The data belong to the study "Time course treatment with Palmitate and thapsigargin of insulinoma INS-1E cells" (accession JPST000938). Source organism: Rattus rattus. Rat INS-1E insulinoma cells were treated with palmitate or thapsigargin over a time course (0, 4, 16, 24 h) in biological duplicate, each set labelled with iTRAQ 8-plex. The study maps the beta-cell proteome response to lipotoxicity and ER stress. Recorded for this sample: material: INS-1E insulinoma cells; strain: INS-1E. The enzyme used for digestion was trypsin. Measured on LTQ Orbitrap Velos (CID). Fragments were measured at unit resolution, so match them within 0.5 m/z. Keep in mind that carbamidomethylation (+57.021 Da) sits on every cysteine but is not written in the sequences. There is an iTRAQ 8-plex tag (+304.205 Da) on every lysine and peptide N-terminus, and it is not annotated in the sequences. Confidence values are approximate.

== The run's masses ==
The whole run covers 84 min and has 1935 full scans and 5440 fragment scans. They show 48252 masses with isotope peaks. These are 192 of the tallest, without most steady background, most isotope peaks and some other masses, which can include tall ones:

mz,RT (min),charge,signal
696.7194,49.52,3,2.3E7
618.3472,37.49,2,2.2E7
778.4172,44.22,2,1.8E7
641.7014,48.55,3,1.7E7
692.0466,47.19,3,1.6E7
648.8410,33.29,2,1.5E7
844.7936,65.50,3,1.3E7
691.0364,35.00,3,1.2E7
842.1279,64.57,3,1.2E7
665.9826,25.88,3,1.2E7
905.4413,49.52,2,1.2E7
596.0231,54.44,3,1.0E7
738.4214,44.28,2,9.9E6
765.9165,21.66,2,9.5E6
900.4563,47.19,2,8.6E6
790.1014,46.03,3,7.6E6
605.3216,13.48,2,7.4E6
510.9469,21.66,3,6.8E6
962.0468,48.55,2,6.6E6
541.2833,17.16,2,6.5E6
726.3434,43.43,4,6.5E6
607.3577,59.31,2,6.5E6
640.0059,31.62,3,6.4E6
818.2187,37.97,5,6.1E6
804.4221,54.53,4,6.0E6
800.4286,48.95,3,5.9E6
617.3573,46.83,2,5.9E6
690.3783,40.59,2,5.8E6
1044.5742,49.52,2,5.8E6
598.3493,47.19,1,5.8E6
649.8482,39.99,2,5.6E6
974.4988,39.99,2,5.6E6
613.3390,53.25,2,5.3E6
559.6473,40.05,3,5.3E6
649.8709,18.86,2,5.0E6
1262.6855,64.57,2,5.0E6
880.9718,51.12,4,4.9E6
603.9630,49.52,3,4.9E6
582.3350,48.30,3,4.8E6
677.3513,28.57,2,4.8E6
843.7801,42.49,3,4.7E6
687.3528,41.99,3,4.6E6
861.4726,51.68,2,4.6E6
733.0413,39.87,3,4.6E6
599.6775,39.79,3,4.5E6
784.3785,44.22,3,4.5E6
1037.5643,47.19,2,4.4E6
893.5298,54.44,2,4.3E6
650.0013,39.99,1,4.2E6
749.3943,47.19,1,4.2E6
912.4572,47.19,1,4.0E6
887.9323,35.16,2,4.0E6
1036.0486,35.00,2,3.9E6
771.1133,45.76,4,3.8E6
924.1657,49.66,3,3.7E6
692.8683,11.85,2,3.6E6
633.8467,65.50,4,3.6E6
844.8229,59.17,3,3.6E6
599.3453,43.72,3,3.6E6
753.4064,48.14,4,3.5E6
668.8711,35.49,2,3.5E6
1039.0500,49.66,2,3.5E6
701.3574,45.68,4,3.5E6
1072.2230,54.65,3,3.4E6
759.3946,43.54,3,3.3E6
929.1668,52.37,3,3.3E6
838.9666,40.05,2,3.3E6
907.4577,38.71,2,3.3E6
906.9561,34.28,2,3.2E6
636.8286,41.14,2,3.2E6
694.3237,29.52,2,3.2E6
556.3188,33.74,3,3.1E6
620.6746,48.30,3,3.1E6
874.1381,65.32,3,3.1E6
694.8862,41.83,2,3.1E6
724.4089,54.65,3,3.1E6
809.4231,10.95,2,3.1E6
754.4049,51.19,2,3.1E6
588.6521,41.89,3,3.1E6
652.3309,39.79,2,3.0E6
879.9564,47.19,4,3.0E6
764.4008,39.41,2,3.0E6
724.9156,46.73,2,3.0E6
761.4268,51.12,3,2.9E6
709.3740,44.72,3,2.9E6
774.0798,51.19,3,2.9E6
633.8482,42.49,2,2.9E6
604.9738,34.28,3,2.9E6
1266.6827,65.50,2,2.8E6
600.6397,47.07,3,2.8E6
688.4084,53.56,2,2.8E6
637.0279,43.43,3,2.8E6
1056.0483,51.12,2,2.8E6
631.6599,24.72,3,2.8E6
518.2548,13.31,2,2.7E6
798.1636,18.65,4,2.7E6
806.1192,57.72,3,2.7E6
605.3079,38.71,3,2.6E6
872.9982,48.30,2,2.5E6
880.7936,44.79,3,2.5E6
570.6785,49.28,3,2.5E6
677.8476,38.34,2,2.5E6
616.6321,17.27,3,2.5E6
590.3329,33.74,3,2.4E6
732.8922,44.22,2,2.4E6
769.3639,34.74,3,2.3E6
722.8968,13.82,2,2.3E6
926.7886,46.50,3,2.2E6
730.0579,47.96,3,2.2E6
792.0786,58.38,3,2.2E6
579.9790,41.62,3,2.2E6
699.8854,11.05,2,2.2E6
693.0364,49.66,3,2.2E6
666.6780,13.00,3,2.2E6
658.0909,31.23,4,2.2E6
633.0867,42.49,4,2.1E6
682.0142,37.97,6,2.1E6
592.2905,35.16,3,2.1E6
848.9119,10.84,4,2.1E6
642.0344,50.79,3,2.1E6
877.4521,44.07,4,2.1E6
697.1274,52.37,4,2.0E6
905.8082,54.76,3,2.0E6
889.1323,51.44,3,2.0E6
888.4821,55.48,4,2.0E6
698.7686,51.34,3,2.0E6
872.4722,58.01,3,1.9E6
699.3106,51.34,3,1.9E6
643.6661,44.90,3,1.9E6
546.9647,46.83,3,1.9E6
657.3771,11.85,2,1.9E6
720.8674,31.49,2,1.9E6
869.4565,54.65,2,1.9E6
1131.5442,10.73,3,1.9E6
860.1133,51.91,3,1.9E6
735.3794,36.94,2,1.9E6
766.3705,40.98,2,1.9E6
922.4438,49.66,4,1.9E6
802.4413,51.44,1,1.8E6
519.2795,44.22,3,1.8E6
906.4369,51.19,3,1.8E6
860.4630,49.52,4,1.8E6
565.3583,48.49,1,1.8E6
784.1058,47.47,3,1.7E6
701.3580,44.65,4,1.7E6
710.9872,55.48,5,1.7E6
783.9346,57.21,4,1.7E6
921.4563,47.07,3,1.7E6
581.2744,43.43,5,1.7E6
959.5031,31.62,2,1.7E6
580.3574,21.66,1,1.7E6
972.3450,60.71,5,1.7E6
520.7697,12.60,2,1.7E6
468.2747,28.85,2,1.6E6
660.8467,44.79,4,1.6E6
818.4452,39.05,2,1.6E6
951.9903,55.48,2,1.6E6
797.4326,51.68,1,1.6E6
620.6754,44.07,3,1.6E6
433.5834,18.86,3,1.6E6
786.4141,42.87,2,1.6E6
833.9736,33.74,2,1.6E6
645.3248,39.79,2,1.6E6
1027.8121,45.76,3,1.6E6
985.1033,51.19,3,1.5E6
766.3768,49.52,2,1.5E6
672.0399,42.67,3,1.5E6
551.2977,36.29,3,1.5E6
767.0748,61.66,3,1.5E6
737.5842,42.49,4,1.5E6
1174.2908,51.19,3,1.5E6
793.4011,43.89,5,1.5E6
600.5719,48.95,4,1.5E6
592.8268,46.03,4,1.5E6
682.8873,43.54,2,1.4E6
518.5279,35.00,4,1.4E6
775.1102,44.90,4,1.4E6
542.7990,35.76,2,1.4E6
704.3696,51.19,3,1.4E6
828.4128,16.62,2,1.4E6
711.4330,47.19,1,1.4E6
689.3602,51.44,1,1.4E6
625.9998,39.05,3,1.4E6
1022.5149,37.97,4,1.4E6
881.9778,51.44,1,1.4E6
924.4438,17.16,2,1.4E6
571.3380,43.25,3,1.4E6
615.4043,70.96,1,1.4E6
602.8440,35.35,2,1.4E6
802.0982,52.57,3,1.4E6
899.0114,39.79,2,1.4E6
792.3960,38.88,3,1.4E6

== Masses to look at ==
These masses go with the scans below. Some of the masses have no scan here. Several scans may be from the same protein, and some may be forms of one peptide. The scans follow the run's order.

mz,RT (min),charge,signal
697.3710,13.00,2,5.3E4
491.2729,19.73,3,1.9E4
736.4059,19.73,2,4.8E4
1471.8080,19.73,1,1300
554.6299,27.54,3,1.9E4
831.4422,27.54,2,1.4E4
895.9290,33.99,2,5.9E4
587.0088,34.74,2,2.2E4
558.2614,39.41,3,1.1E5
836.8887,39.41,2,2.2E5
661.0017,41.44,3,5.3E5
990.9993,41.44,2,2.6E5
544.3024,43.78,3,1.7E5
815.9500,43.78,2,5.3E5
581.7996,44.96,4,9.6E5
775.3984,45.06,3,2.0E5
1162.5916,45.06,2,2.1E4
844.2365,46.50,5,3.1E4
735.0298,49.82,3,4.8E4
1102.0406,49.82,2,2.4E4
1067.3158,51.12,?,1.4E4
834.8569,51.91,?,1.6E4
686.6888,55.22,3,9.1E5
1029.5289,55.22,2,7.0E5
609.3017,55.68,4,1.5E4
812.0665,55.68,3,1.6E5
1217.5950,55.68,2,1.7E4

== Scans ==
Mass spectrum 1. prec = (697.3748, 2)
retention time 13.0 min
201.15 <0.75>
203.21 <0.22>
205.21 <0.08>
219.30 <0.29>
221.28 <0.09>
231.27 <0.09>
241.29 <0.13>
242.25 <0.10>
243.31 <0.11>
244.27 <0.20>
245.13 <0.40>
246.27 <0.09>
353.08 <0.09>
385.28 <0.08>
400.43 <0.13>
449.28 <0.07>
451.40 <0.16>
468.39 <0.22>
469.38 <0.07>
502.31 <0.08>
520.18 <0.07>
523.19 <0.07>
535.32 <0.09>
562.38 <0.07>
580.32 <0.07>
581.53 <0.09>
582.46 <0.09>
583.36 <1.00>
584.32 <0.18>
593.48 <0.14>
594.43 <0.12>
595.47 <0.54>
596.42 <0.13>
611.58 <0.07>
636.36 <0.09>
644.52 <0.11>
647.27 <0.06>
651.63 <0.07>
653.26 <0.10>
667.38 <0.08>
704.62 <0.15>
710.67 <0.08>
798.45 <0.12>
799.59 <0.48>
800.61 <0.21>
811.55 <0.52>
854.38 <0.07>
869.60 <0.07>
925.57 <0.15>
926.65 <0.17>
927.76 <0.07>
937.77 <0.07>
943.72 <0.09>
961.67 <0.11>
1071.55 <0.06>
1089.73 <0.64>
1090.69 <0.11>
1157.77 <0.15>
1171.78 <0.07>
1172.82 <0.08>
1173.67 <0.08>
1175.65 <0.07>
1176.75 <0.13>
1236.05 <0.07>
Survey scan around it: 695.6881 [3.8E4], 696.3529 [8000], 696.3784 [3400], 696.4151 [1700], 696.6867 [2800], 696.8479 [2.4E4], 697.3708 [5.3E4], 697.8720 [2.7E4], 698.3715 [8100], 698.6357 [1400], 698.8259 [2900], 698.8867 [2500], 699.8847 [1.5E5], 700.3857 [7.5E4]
Peak annotations: y1 at 451.40, y3 at 595.47, y5 at 811.55, y6 at 926.65, b1 at 468.39, b2 at 583.36, b4 at 799.59, b3-17 at 667.38, b6-18 at 925.57, b1 13C at 469.38, b2 13C at 584.32, y3 13C at 596.42, b4 13C at 800.61, y6 13C at 927.76
Ranked matches:
1) YDTDGSK (secure)
From: Actin-related protein 3 (Actr3, Q4V7C7, Rattus norvegicus)

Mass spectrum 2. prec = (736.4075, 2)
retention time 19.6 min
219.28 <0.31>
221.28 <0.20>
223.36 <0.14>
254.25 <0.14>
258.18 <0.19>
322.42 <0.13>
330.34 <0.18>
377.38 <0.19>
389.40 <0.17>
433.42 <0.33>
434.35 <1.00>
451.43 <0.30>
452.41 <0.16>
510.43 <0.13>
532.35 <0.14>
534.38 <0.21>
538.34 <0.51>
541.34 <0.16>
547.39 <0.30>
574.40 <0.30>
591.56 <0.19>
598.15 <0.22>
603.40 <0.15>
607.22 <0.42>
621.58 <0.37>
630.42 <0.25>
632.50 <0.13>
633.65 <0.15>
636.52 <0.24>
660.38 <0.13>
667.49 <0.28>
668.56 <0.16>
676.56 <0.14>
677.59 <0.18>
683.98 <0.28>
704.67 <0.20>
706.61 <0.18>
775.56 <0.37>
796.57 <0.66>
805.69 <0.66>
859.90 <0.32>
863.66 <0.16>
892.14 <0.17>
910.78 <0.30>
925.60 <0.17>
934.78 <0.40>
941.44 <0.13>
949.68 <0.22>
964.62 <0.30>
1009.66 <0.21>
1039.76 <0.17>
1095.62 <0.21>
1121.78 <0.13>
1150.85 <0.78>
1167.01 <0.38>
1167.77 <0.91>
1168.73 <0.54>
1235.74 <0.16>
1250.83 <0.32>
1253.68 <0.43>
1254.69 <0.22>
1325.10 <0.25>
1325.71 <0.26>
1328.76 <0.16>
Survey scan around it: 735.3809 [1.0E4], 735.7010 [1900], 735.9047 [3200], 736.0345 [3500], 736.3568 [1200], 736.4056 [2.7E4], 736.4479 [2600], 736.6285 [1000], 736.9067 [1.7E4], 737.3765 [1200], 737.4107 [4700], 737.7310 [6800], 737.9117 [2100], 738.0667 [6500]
Peak annotations: y1 at 451.43, y2 at 538.34, y3 at 667.49, y4 at 796.57, y5 at 925.60, b1 at 434.35, b2 at 547.39, b3 at 676.56, y1-18 at 433.42, y3 13C at 668.56
Ranked matches:
1) ELEEESK (secure)
From: Golgin B1 (Golgb1, G3V6A8, Rattus norvegicus)

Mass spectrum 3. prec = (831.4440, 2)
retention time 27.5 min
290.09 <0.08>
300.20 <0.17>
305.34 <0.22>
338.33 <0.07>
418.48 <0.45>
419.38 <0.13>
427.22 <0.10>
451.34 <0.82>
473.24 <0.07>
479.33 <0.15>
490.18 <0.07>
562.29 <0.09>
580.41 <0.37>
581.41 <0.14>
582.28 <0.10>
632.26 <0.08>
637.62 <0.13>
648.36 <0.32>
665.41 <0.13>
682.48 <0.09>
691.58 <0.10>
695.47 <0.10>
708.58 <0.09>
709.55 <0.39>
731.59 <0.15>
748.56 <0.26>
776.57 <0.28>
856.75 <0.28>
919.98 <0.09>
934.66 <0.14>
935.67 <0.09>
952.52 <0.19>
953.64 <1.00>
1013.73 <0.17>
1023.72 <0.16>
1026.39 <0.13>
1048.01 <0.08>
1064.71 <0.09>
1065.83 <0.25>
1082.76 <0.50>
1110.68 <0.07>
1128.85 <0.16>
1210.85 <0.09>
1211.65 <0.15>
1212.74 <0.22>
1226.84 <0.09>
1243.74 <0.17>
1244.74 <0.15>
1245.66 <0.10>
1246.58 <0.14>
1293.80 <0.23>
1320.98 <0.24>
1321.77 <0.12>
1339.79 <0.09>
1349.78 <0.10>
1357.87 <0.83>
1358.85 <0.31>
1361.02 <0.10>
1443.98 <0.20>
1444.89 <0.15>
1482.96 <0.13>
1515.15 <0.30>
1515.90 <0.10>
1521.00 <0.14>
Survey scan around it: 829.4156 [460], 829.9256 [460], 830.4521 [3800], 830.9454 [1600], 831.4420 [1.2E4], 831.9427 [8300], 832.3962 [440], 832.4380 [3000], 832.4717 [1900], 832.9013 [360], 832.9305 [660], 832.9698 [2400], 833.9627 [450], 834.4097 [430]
Peak annotations: y1 at 451.34, y2 at 580.41, y3 at 709.55, y5 at 952.52, b1 at 418.48, b5 at 953.64, b6 at 1082.76, b7 at 1211.65, y3-18 at 691.58, y5-18 at 934.66, a3 at 682.48, b6-18 or y6-17 at 1064.71, b1 13C at 419.38, y5-18 13C at 935.67
Ranked matches:
1) IYEQDEEK (secure)
From: Glyoxalase domain-containing protein 4 (Glod4, Q5I0D1, Rattus norvegicus)

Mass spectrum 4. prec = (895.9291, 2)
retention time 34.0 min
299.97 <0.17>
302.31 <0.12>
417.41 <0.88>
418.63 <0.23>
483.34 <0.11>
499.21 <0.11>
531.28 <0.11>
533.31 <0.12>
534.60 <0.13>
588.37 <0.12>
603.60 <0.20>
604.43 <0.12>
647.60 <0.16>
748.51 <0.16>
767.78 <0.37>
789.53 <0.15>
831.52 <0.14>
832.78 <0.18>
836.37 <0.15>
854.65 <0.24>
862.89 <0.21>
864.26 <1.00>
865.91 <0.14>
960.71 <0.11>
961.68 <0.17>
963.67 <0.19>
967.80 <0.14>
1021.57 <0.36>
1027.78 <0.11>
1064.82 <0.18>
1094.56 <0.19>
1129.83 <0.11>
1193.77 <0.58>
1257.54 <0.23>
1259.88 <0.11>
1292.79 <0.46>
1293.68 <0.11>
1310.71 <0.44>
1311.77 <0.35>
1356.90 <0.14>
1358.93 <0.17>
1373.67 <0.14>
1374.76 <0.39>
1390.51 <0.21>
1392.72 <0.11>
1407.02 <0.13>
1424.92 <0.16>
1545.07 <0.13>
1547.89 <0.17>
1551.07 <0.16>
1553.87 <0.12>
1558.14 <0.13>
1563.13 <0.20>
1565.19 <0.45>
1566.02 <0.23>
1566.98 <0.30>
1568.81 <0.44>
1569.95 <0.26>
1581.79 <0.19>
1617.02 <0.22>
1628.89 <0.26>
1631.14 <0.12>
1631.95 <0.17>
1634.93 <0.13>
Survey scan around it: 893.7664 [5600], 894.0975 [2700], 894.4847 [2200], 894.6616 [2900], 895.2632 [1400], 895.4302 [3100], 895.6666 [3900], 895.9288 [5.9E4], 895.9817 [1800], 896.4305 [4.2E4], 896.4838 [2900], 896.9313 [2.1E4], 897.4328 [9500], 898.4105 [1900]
Peak annotations: y3 at 417.41, y5 at 603.60, b3 at 647.60, b4 at 748.51, b8 at 1259.88, b9 at 1374.76, b11 at 1617.02, b9-18 at 1356.90
Ranked matches:
1) NVETM[Dioxidation]NYADIER (outside chance)
From: Dihydrolipoyllysine-residue succinyltransferase component of 2-oxoglutarate dehydrogenase complex, mitochondrial (Dlst, Q01205, Rattus norvegicus), if the peptide is right

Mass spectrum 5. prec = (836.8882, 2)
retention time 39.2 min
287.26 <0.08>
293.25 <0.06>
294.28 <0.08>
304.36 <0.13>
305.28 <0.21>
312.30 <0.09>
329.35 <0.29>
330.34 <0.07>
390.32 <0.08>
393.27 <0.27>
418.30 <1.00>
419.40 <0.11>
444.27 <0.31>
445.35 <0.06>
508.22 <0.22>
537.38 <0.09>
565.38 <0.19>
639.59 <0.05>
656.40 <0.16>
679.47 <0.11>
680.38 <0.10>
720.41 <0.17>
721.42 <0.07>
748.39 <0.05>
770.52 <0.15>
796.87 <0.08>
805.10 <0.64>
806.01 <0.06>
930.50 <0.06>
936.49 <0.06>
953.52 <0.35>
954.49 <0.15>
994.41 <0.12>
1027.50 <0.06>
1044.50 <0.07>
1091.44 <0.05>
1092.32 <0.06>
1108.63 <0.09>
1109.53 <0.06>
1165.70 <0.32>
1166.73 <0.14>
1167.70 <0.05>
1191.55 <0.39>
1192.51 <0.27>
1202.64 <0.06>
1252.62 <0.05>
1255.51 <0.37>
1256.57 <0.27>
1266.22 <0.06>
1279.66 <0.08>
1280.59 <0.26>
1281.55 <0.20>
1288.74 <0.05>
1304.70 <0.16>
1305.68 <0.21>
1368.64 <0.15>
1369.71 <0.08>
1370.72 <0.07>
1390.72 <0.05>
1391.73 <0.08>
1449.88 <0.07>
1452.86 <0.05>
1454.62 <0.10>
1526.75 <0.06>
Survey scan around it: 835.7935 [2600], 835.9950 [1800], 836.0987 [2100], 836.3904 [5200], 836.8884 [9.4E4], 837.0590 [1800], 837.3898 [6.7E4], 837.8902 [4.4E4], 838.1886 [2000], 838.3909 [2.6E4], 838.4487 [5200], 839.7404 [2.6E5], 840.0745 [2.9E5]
Peak annotations: y3 at 393.27, y4 at 508.22, y5^2 at 312.30, y6 at 720.41, y8 at 994.41, y9 at 1108.63, y10 at 1255.51, b1 at 418.30, b2 at 565.38, b3 at 679.47, b5 at 953.52, b7 at 1165.70, b8 at 1280.59, y9-17 at 1091.44, b5-17 at 936.49, a1 at 390.32, a2 at 537.38, a8 at 1252.62, b1 13C at 419.40, y6 13C at 721.42, b5 13C at 954.49, y9 13C at 1109.53, b7 13C at 1166.73, y10 13C at 1256.57, b8 13C at 1281.55
Ranked matches:
1) IFNCNPDDM[Oxidation]AR (secure)
From: DNA ligase (Lig3, A6HHE1, Rattus norvegicus)

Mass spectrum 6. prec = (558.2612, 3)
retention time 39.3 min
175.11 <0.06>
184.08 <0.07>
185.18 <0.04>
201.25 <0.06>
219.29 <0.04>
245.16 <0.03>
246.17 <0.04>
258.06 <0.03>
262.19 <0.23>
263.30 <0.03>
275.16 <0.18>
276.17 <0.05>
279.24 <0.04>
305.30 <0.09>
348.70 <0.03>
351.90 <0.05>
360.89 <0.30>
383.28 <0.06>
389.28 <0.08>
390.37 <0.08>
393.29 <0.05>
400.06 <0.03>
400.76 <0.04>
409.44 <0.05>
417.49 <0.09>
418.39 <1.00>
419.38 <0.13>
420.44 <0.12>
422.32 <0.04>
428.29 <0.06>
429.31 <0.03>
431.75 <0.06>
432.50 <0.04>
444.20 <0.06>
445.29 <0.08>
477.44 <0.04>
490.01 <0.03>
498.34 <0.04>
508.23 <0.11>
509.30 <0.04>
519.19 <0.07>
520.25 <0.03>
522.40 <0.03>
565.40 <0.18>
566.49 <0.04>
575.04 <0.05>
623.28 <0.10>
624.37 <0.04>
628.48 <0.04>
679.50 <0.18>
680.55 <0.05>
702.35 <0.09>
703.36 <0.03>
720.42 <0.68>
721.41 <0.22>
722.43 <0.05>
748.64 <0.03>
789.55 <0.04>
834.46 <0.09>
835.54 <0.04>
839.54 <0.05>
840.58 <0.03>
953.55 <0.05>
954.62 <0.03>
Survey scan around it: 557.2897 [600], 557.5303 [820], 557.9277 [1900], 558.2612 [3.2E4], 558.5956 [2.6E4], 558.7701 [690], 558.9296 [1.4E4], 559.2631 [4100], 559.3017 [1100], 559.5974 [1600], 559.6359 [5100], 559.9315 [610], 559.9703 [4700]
The same neutral mass as scan 5, at another charge and at about the same time. Shared peaks include that scan's b1, b2, b3, b5, y3, y4 and y6.
Peak annotations: y1 at 175.11, y2 at 246.17, y3 at 393.29, y4 at 508.23, y5 at 623.28, y6 at 720.42, y6^2 at 360.89, y7 at 834.46, y7^2 at 417.49, y10^2 at 628.48, b1 at 418.39, b2 at 565.40, b3 at 679.50, b4 at 839.54, b5 at 953.55, y6-18 at 702.35, b1 13C at 419.38, y4 13C at 509.30, b2 13C at 566.49, y5 13C at 624.37, b3 13C at 680.55, y6 13C at 721.41, y7 13C at 835.54, b4 13C at 840.58, b5 13C at 954.62
Ranked matches:
1) IFNCNPDDM[Oxidation]AR (secure)
From: DNA ligase (Lig3, A6HHE1, Rattus norvegicus)

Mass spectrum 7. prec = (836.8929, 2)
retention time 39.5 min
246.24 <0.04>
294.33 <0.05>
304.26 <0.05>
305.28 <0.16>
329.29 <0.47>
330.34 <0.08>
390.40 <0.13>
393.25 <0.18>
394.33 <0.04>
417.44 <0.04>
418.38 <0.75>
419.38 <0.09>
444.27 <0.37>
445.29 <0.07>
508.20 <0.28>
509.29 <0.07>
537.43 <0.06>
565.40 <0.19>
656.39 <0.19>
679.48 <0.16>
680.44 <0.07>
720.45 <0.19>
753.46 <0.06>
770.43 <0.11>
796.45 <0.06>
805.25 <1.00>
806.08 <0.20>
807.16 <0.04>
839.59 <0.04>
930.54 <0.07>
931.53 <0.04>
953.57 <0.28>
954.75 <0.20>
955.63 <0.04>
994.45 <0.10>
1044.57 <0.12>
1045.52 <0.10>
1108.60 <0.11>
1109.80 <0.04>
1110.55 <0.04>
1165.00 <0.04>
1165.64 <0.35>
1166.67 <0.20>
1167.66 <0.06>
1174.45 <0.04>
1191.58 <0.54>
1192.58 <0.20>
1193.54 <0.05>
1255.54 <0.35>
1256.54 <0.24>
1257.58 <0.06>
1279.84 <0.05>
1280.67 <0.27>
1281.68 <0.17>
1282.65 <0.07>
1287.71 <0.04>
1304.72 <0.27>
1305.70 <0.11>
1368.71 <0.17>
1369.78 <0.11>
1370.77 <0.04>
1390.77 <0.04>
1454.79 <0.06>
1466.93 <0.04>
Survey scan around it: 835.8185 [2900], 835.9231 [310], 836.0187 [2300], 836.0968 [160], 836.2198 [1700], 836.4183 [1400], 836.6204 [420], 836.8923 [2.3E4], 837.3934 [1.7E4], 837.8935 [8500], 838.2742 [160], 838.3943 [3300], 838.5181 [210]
The same precursor as scan 5 and at about the same time. Recurring here: that scan's b7, b8, y3, y4, y6, y8, y9 and y10.
Peak annotations: y2 at 246.24, y3 at 393.25, y4 at 508.20, y6 at 720.45, y8 at 994.45, y9 at 1108.60, y10 at 1255.54, b1 at 418.38, b2 at 565.40, b3 at 679.48, b4 at 839.59, b5 at 953.57, b7 at 1165.64, b8 at 1280.67, a1 at 390.40, a2 at 537.43, y3 13C at 394.33, b1 13C at 419.38, y4 13C at 509.29, b3 13C at 680.44, b5 13C at 954.75, y9 13C at 1109.80, b7 13C at 1166.67, y10 13C at 1256.54, b8 13C at 1281.68
Ranked matches:
1) IFNCNPDDM[Oxidation]AR (secure)
From: DNA ligase (Lig3, A6HHE1, Rattus norvegicus)

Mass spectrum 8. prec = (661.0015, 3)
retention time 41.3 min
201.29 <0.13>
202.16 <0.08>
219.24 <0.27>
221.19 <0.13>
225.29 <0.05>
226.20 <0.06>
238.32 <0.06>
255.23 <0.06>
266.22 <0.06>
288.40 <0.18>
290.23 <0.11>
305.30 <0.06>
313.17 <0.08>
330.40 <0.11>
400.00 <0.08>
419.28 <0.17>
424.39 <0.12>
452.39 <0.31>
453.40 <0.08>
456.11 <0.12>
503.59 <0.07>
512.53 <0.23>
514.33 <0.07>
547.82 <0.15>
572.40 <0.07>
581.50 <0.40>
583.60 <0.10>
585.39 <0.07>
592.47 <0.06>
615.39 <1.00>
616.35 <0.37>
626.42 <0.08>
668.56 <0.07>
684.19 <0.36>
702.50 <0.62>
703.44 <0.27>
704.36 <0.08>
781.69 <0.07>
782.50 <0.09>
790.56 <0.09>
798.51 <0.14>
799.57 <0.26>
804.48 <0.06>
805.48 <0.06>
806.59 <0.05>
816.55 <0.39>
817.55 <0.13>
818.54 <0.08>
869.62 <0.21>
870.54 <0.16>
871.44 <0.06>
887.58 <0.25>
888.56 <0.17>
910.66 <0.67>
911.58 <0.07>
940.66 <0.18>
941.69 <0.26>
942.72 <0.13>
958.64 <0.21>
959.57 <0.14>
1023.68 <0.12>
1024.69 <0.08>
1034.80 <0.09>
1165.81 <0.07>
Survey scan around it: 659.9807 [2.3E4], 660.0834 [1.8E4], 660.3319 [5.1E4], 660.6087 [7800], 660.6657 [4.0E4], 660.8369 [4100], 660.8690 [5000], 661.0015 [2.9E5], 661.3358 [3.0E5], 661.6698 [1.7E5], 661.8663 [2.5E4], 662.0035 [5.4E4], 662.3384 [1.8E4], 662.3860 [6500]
Peak annotations: y2 at 290.23, y3 at 419.28, y5 at 615.39, y6 at 702.50, y7 at 816.55, y8 at 887.58, y9 at 958.64, b1 at 452.39, b2 at 581.50, b3 at 668.56, b4 at 782.50, b5 at 910.66, b5^2 at 456.11, b6 at 1023.68, b6^2 at 512.53, b7^2 at 547.82, b8 at 1165.81, b8^2 at 583.60, b10^2 at 684.19, y7-18 at 798.51, y7-18^2 at 400.00, a1 at 424.39, b1 13C at 453.40, y5 13C at 616.35, y6 13C at 703.44, y7 13C at 817.55, y8 13C at 888.56, b5 13C at 911.58, y9 13C at 959.57, b6 13C at 1024.69
Ranked matches:
1) FESNQLAANSPVEDR (secure)
From: [Pyruvate dehydrogenase [acetyl-transferring]]-phosphatase 2, mitochondrial (Pdp2, O88484, Rattus norvegicus)

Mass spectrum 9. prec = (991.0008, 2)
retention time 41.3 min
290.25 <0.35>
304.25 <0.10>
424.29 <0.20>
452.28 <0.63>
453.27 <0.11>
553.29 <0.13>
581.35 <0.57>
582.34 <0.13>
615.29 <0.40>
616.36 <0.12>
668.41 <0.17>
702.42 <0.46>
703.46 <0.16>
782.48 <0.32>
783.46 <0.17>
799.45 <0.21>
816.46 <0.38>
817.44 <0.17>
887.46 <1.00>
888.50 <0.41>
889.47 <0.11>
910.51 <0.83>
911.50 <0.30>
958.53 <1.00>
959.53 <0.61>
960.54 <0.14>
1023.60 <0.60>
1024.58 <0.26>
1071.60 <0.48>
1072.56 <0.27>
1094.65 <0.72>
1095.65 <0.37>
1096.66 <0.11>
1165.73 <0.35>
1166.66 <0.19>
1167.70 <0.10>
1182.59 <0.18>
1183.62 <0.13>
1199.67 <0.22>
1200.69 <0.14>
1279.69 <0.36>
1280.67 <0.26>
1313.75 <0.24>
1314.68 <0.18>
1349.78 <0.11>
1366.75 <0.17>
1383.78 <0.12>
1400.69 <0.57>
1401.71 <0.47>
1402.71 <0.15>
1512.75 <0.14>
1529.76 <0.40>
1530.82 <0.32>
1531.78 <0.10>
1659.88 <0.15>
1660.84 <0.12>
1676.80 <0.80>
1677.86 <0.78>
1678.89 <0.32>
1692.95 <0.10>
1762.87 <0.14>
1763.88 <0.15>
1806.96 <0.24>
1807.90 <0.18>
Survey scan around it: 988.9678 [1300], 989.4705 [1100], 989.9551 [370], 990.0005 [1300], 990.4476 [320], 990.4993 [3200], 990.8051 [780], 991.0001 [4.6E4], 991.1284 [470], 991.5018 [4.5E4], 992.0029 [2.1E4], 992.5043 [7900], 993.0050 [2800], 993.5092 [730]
Same neutral mass as scan 8, at another charge and at about the same time. Shared peaks include that scan's b6, b8, y2, y5, y6, y7, y8 and y9.
Peak annotations: y2 at 290.25, y5 at 615.29, y6 at 702.42, y7 at 816.46, y8 at 887.46, y9 at 958.53, y10 at 1071.60, y11 at 1199.67, y12 at 1313.75, y13 at 1400.69, y14 at 1529.76, b1 at 452.28, b2 at 581.35, b3 at 668.41, b4 at 782.48, b5 at 910.51, b6 at 1023.60, b7 at 1094.65, b8 at 1165.73, b9 at 1279.69, b10 at 1366.75, b14 at 1806.96, y7-17 at 799.45, y11-17 at 1182.59, y13-17 at 1383.78, y14-17 at 1512.75, b10-17 at 1349.78, a1 at 424.29, a2 at 553.29, b1 13C at 453.27, b2 13C at 582.34, y5 13C at 616.36, y6 13C at 703.46, b4 13C at 783.46, y7 13C at 817.44, y8 13C at 888.50, b5 13C at 911.50, y9 13C at 959.53, b6 13C at 1024.58, y10 13C at 1072.56, b7 13C at 1095.65, b8 13C at 1166.66, y11-17 13C at 1183.62, y11 13C at 1200.69, b9 13C at 1280.67, y12 13C at 1314.68, y13 13C at 1401.71, y14 13C at 1530.82, b14 13C at 1807.90
Ranked matches:
1) FESNQLAANSPVEDR (secure)
From: [Pyruvate dehydrogenase [acetyl-transferring]]-phosphatase 2, mitochondrial (Pdp2, O88484, Rattus norvegicus)

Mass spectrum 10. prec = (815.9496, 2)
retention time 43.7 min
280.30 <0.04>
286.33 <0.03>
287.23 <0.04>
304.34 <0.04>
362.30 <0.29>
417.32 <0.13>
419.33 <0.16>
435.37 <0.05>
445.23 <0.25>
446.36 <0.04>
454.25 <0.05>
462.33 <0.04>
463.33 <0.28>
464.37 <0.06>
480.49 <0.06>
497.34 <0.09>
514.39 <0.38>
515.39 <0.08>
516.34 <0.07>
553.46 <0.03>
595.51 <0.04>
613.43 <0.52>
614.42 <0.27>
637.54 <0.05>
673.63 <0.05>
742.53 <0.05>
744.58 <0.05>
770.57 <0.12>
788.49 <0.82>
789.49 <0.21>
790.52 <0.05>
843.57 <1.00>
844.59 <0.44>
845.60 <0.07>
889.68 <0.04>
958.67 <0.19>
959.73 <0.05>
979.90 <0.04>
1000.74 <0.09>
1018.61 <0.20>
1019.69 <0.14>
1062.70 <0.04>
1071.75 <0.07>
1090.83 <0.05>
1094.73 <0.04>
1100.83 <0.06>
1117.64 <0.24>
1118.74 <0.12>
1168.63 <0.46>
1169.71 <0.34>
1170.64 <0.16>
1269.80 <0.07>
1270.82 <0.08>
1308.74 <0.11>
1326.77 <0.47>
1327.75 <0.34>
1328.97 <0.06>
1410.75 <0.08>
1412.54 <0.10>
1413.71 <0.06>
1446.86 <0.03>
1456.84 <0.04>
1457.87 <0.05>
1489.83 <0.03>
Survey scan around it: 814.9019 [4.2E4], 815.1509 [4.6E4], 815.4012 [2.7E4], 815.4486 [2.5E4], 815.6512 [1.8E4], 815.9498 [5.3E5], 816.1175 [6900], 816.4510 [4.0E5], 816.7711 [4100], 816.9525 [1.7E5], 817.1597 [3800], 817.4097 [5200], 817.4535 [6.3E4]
Peak annotations: y2 at 304.34, y3 at 417.32, y4 at 514.39, y5 at 613.43, y6 at 742.53, y7 at 843.57, y8 at 958.67, y9 at 1071.75, y10 at 1168.63, y11 at 1269.80, b1 at 362.30, b2 at 463.33, b5 at 788.49, b6 at 889.68, b7 at 1018.61, b8 at 1117.64, b11 at 1456.84, y2-18 at 286.33, y2-17 at 287.23, y4-17 at 497.34, y5-18 at 595.51, b2-18 at 445.23, b5-18 at 770.57, a2 at 435.37, b2 13C at 464.37, y4 13C at 515.39, y5 13C at 614.42, b5 13C at 789.49, y7 13C at 844.59, y8 13C at 959.73, b7 13C at 1019.69, b8 13C at 1118.74, y10 13C at 1169.71
Ranked matches:
1) GTPLDTEVPLER (secure)
From: Pyruvate carboxylase, mitochondrial (Pc, P52873, Rattus norvegicus)

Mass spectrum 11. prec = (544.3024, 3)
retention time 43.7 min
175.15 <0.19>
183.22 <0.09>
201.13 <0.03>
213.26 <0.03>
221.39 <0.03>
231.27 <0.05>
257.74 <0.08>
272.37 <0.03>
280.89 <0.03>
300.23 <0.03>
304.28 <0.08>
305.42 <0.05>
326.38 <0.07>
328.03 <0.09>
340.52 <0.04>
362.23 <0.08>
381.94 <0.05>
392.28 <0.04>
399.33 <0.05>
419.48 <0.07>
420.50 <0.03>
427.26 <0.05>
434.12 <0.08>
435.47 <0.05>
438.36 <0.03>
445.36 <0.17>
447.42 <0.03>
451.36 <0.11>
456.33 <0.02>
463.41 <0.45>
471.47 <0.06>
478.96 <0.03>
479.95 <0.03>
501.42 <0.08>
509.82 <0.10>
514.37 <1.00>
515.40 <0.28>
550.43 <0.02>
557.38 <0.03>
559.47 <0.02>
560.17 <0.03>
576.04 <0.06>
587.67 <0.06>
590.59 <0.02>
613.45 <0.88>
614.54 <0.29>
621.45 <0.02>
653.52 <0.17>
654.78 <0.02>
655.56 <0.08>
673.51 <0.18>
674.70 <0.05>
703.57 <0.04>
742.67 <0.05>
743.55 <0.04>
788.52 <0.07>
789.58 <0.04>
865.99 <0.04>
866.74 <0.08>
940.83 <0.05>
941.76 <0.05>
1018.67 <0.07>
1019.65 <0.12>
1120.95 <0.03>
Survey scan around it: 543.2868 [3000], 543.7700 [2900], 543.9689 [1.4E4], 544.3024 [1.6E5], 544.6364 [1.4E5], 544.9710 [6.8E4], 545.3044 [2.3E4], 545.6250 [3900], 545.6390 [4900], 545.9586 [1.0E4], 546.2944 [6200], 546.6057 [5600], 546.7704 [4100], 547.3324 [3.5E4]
The same neutral mass as scan 10, at another charge and at about the same time. The peaks in common include scan 10's b1, b2, b5, b7, y2, y4 and y5.
Peak annotations: y1 at 175.15, y2 at 304.28, y4 at 514.37, y4^2 at 257.74, y5 at 613.45, b1 at 362.23, b2 at 463.41, b4 at 673.51, b5 at 788.52, b7 at 1018.67, b7^2 at 509.82, b8^2 at 559.47, y3-18 at 399.33, b2-18 or b6^2 at 445.36, y4 13C at 515.40, y5 13C at 614.54, b4 13C at 674.70, b5 13C at 789.58
Ranked matches:
1) GTPLDTEVPLER (secure)
From: Pyruvate carboxylase, mitochondrial (Pc, P52873, Rattus norvegicus)

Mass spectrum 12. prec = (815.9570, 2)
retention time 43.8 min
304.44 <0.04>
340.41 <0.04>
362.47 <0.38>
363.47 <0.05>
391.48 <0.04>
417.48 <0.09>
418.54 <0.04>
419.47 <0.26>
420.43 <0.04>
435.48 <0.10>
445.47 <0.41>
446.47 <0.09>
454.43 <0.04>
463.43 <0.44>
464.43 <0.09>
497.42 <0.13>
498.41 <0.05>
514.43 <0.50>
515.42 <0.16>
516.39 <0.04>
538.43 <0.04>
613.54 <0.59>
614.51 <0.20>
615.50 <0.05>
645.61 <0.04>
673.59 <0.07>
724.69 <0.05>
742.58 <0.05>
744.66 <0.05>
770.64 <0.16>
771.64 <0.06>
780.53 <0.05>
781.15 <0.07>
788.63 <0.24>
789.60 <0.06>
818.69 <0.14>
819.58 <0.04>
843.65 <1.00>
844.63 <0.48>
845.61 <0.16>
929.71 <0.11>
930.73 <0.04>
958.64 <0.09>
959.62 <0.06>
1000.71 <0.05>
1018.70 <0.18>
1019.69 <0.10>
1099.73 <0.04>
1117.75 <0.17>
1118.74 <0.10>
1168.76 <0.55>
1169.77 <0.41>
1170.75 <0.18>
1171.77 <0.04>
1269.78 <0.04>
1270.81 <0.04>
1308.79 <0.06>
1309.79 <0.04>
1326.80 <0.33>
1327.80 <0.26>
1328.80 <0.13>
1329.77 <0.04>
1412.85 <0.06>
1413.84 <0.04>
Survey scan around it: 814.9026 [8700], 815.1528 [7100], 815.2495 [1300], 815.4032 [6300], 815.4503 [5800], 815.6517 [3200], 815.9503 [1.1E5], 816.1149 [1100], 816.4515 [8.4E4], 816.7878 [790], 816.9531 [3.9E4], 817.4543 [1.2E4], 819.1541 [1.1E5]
The same neutral mass as scan 11, at another charge and at about the same time. Recurring here: that scan's b1, b2, b4, b5, b7, y2, y4 and y5.
Peak annotations: y2 at 304.44, y3 at 417.48, y4 at 514.43, y5 at 613.54, y6 at 742.58, y7 at 843.65, y8 at 958.64, y10 at 1168.76, y11 at 1269.78, b1 at 362.47, b2 at 463.43, b4 at 673.59, b5 at 788.63, b7 at 1018.70, b8 at 1117.75, y4-17 at 497.42, b2-18 at 445.47, b5-18 at 770.64, b7-18 at 1000.71, b8-18 at 1099.73, a2 at 435.48, a4 at 645.61, b1 13C at 363.47, b2-18 13C at 446.47, b2 13C at 464.43, y4-17 13C at 498.41, y4 13C at 515.42, y5 13C at 614.51, b5-18 13C at 771.64, b5 13C at 789.60, y7 13C at 844.63, y8 13C at 959.62, b7 13C at 1019.69, b8 13C at 1118.74, y10 13C at 1169.77, y11 13C at 1270.81
Ranked matches:
1) GTPLDTEVPLER (probable)
From: Pyruvate carboxylase, mitochondrial (Pc, P52873, Rattus norvegicus)

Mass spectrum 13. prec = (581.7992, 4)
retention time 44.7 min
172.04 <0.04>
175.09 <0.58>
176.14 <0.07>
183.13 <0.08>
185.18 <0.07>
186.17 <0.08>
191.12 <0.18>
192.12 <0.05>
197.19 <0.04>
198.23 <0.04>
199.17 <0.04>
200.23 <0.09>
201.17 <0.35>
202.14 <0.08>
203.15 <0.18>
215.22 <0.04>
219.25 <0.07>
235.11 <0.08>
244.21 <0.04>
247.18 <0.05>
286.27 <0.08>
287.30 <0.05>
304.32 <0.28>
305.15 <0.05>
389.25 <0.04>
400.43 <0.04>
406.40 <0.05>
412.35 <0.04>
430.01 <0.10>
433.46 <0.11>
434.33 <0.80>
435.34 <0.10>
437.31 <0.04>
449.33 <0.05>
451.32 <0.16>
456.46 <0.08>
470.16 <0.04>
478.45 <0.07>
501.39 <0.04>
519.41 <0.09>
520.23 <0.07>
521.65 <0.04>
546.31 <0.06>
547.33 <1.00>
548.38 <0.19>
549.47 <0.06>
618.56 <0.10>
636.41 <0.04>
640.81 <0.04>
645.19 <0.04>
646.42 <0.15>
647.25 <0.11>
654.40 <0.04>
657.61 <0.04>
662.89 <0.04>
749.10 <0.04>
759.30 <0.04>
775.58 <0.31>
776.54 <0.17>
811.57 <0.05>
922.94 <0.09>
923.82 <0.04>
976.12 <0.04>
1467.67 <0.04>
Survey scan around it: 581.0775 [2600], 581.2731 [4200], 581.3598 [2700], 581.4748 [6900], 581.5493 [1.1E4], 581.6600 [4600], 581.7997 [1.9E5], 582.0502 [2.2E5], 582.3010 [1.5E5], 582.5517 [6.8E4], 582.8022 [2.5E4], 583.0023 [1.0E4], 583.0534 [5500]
Peak annotations: y1 at 175.09, y2 at 304.32, y3 at 433.46, y6^2 at 430.01, b1 at 434.33, b2 at 547.33, b3 at 646.42, y2-18 at 286.27, a1 at 406.40, a2 at 519.41, a3 at 618.56, b4 or y12^2 at 775.58, b1 13C at 435.34, b2 13C at 548.38
Ranked matches:
1) ELVEFAQDDDRLREER (secure)
From: Clathrin interactor 1 (Clint1, A0A0G2JW94, Rattus norvegicus)

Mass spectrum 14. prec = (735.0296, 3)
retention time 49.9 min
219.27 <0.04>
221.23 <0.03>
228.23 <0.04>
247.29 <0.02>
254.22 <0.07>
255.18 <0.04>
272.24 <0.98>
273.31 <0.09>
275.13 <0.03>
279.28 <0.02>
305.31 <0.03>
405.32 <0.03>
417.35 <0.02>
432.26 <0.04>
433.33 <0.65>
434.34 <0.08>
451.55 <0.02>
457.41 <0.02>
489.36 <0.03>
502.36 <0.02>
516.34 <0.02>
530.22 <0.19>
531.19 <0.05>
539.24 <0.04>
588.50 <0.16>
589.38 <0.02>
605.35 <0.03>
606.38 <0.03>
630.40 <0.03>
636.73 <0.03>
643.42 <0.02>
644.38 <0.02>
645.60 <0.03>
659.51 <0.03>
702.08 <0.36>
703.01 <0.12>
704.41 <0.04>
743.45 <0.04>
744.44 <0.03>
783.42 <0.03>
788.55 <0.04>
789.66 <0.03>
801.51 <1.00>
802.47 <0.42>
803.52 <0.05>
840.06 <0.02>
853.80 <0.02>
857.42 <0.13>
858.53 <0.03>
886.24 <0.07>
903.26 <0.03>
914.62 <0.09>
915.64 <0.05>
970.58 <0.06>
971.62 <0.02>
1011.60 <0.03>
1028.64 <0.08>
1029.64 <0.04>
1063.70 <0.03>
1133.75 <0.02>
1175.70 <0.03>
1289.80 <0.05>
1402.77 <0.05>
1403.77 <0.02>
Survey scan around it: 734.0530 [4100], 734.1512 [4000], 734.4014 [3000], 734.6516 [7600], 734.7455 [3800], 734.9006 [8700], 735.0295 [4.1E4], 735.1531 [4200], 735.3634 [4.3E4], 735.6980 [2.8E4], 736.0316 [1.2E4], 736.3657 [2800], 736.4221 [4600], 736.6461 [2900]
Peak annotations: y2 at 272.24, y4 at 605.35, y5 at 704.41, y6 at 801.51, y7 at 914.62, y8 at 1028.64, y14^2 at 886.24, b1 at 433.33, b2 at 530.22, b3 at 659.51, b4 at 788.55, b7 at 1175.70, b7^2 at 588.50, b8 at 1289.80, b9 at 1402.77, b9^2 at 702.08, y2-18 at 254.22, y6-18 at 783.42, y8-17 at 1011.60, a1 at 405.32, a2 at 502.36, b1 13C at 434.34, b2 13C at 531.19, y6 13C at 802.47, y7 13C at 915.64, y8 13C at 1029.64, b9 13C at 1403.77
Ranked matches:
1) QPEECNLNLPVW[Dioxidation]DPR (probable)
From: Poly(A) polymerase (Papola, A0A8I6A6U9, Rattus norvegicus)

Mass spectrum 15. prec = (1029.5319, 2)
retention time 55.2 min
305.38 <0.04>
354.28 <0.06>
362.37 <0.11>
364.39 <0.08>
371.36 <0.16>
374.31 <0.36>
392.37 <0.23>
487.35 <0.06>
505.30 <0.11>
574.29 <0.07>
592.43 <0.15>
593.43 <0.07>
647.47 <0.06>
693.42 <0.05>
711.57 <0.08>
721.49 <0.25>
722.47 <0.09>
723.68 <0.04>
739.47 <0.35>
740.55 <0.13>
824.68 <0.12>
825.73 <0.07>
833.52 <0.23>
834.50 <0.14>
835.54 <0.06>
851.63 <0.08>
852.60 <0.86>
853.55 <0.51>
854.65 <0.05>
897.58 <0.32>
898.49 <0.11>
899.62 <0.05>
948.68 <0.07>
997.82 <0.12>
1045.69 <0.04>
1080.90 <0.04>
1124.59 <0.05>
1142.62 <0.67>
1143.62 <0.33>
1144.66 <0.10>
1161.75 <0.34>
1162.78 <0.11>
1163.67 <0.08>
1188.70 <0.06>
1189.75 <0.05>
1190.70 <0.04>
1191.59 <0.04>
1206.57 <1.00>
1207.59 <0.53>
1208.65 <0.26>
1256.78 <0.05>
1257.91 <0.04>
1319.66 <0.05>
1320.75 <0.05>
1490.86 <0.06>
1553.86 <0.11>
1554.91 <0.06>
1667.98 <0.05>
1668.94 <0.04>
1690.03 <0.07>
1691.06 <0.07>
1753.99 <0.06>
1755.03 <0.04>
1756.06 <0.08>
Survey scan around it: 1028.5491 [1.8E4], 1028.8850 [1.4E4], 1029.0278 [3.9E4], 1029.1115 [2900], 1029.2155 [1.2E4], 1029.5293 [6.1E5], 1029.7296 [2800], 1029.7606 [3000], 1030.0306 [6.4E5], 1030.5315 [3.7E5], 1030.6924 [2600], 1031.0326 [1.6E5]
Peak annotations: y7 at 897.58, y10 at 1206.57, y11 at 1319.66, y13 at 1553.86, b1 at 392.37, b2 at 505.30, b3 at 592.43, b4 at 739.47, b5 at 852.60, b8 at 1161.75, y5-18 at 693.42, y10-18 at 1188.70, b2-18 at 487.35, b3-18 at 574.29, b4-18 at 721.49, a1 at 364.39, a5 at 824.68, y5 or a4 at 711.57, b3 13C at 593.43, b4-18 13C at 722.47, b4 13C at 740.55, b5 13C at 853.55, y7 13C at 898.49, b8 13C at 1162.78, y10-18 13C at 1189.75, y10 13C at 1207.59, y13 13C at 1554.91
Ranked matches:
1) SISFIPPDGEFELM[Oxidation]R (secure)
From: AP-2 complex subunit mu (Ap2m1, P84092, Rattus norvegicus)

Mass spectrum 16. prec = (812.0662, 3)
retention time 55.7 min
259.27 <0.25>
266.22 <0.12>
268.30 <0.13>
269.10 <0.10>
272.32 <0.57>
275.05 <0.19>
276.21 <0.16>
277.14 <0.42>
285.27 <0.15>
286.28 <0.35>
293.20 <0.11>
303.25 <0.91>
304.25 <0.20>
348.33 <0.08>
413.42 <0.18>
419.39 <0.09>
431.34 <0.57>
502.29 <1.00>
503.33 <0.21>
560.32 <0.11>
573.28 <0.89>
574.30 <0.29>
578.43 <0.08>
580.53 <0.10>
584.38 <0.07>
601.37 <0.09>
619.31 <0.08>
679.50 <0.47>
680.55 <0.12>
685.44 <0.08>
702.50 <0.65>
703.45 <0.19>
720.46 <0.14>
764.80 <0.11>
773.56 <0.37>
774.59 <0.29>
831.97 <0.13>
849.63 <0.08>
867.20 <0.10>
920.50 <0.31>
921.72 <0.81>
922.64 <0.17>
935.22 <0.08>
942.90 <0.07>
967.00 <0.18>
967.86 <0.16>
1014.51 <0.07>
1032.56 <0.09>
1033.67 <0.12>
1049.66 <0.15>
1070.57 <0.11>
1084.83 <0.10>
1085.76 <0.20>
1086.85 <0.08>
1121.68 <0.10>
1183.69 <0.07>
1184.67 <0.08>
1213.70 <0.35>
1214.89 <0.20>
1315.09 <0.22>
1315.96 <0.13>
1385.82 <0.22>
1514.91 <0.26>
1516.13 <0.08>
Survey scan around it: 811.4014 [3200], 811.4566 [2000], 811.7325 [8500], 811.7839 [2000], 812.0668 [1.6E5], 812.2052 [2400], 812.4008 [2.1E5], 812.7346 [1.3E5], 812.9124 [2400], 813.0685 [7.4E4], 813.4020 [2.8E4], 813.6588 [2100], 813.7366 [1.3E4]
Peak annotations: y2 at 303.25, y3 at 431.34, y4 at 502.29, y5 at 573.28, y6 at 702.50, y7 at 773.56, y8 at 920.50, y9 at 1049.66, b3 at 580.53, b4 at 679.50, b6 at 921.72, b7 at 1084.83, b8 at 1213.70, b10 at 1385.82, b11 at 1514.91, b13^2 at 867.20, b15^2 at 967.00, y2-18 at 285.27, y2-17 at 286.28, y6-17 at 685.44, y9-17 at 1032.56, b18-18^2 at 1121.68, y4 13C at 503.33, y5 13C at 574.30, b4 13C at 680.55, y6 13C at 703.45, b6 13C at 922.64, b8 13C at 1214.89
Ranked matches:
1) GFAVLEYETAEM[Oxidation]AEAAQQR (secure)
From: Ribonucleoprotein PTB-binding 1 (Raver1, Q5XI28, Rattus norvegicus)

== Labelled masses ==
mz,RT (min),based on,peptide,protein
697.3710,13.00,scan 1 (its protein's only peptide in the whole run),YDTDGSK,Actr3 (rests on one peptide)
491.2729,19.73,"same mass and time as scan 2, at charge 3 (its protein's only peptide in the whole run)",ELEEESK,Golgb1 (rests on one peptide)
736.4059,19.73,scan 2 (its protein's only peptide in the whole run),ELEEESK,Golgb1 (rests on one peptide)
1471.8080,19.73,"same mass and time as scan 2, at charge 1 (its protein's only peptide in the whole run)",ELEEESK,Golgb1 (rests on one peptide)
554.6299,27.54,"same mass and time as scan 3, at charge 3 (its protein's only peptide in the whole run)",IYEQDEEK,Glod4 (rests on one peptide)
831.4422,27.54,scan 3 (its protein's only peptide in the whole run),IYEQDEEK,Glod4 (rests on one peptide)
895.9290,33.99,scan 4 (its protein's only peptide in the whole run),NVETM[Dioxidation]NYADIER (only a guess),"Dlst, if the peptide is right (rests on one peptide)"
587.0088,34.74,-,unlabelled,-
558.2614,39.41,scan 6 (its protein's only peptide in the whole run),IFNCNPDDM[Oxidation]AR,Lig3 (rests on one peptide)
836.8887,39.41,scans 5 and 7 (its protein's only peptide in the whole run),IFNCNPDDM[Oxidation]AR,Lig3 (rests on one peptide)
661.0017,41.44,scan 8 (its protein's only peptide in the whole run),FESNQLAANSPVEDR,Pdp2 (rests on one peptide)
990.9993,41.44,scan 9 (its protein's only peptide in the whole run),FESNQLAANSPVEDR,Pdp2 (rests on one peptide)
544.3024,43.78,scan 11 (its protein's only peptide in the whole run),GTPLDTEVPLER,Pc (rests on one peptide)
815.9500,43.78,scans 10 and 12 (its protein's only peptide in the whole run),GTPLDTEVPLER,Pc (rests on one peptide)
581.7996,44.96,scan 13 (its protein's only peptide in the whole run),ELVEFAQDDDRLREER,Clint1 (rests on one peptide)
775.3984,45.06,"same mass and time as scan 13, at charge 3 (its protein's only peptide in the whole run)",ELVEFAQDDDRLREER,Clint1 (rests on one peptide)
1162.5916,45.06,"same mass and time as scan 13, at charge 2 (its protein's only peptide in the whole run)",ELVEFAQDDDRLREER,Clint1 (rests on one peptide)
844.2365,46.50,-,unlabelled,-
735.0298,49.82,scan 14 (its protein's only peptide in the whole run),QPEECNLNLPVW[Dioxidation]DPR,Papola (rests on one peptide)
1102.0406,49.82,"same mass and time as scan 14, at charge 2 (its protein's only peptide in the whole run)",QPEECNLNLPVW[Dioxidation]DPR,Papola (rests on one peptide)
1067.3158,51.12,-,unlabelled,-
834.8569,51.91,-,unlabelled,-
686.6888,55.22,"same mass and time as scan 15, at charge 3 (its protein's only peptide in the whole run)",SISFIPPDGEFELM[Oxidation]R,Ap2m1 (rests on one peptide)
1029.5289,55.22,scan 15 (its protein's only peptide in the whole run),SISFIPPDGEFELM[Oxidation]R,Ap2m1 (rests on one peptide)
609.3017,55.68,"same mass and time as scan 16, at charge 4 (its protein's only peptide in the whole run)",GFAVLEYETAEM[Oxidation]AEAAQQR,Raver1 (rests on one peptide)
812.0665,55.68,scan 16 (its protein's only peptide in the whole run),GFAVLEYETAEM[Oxidation]AEAAQQR,Raver1 (rests on one peptide)
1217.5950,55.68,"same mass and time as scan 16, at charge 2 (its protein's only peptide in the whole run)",GFAVLEYETAEM[Oxidation]AEAAQQR,Raver1 (rests on one peptide)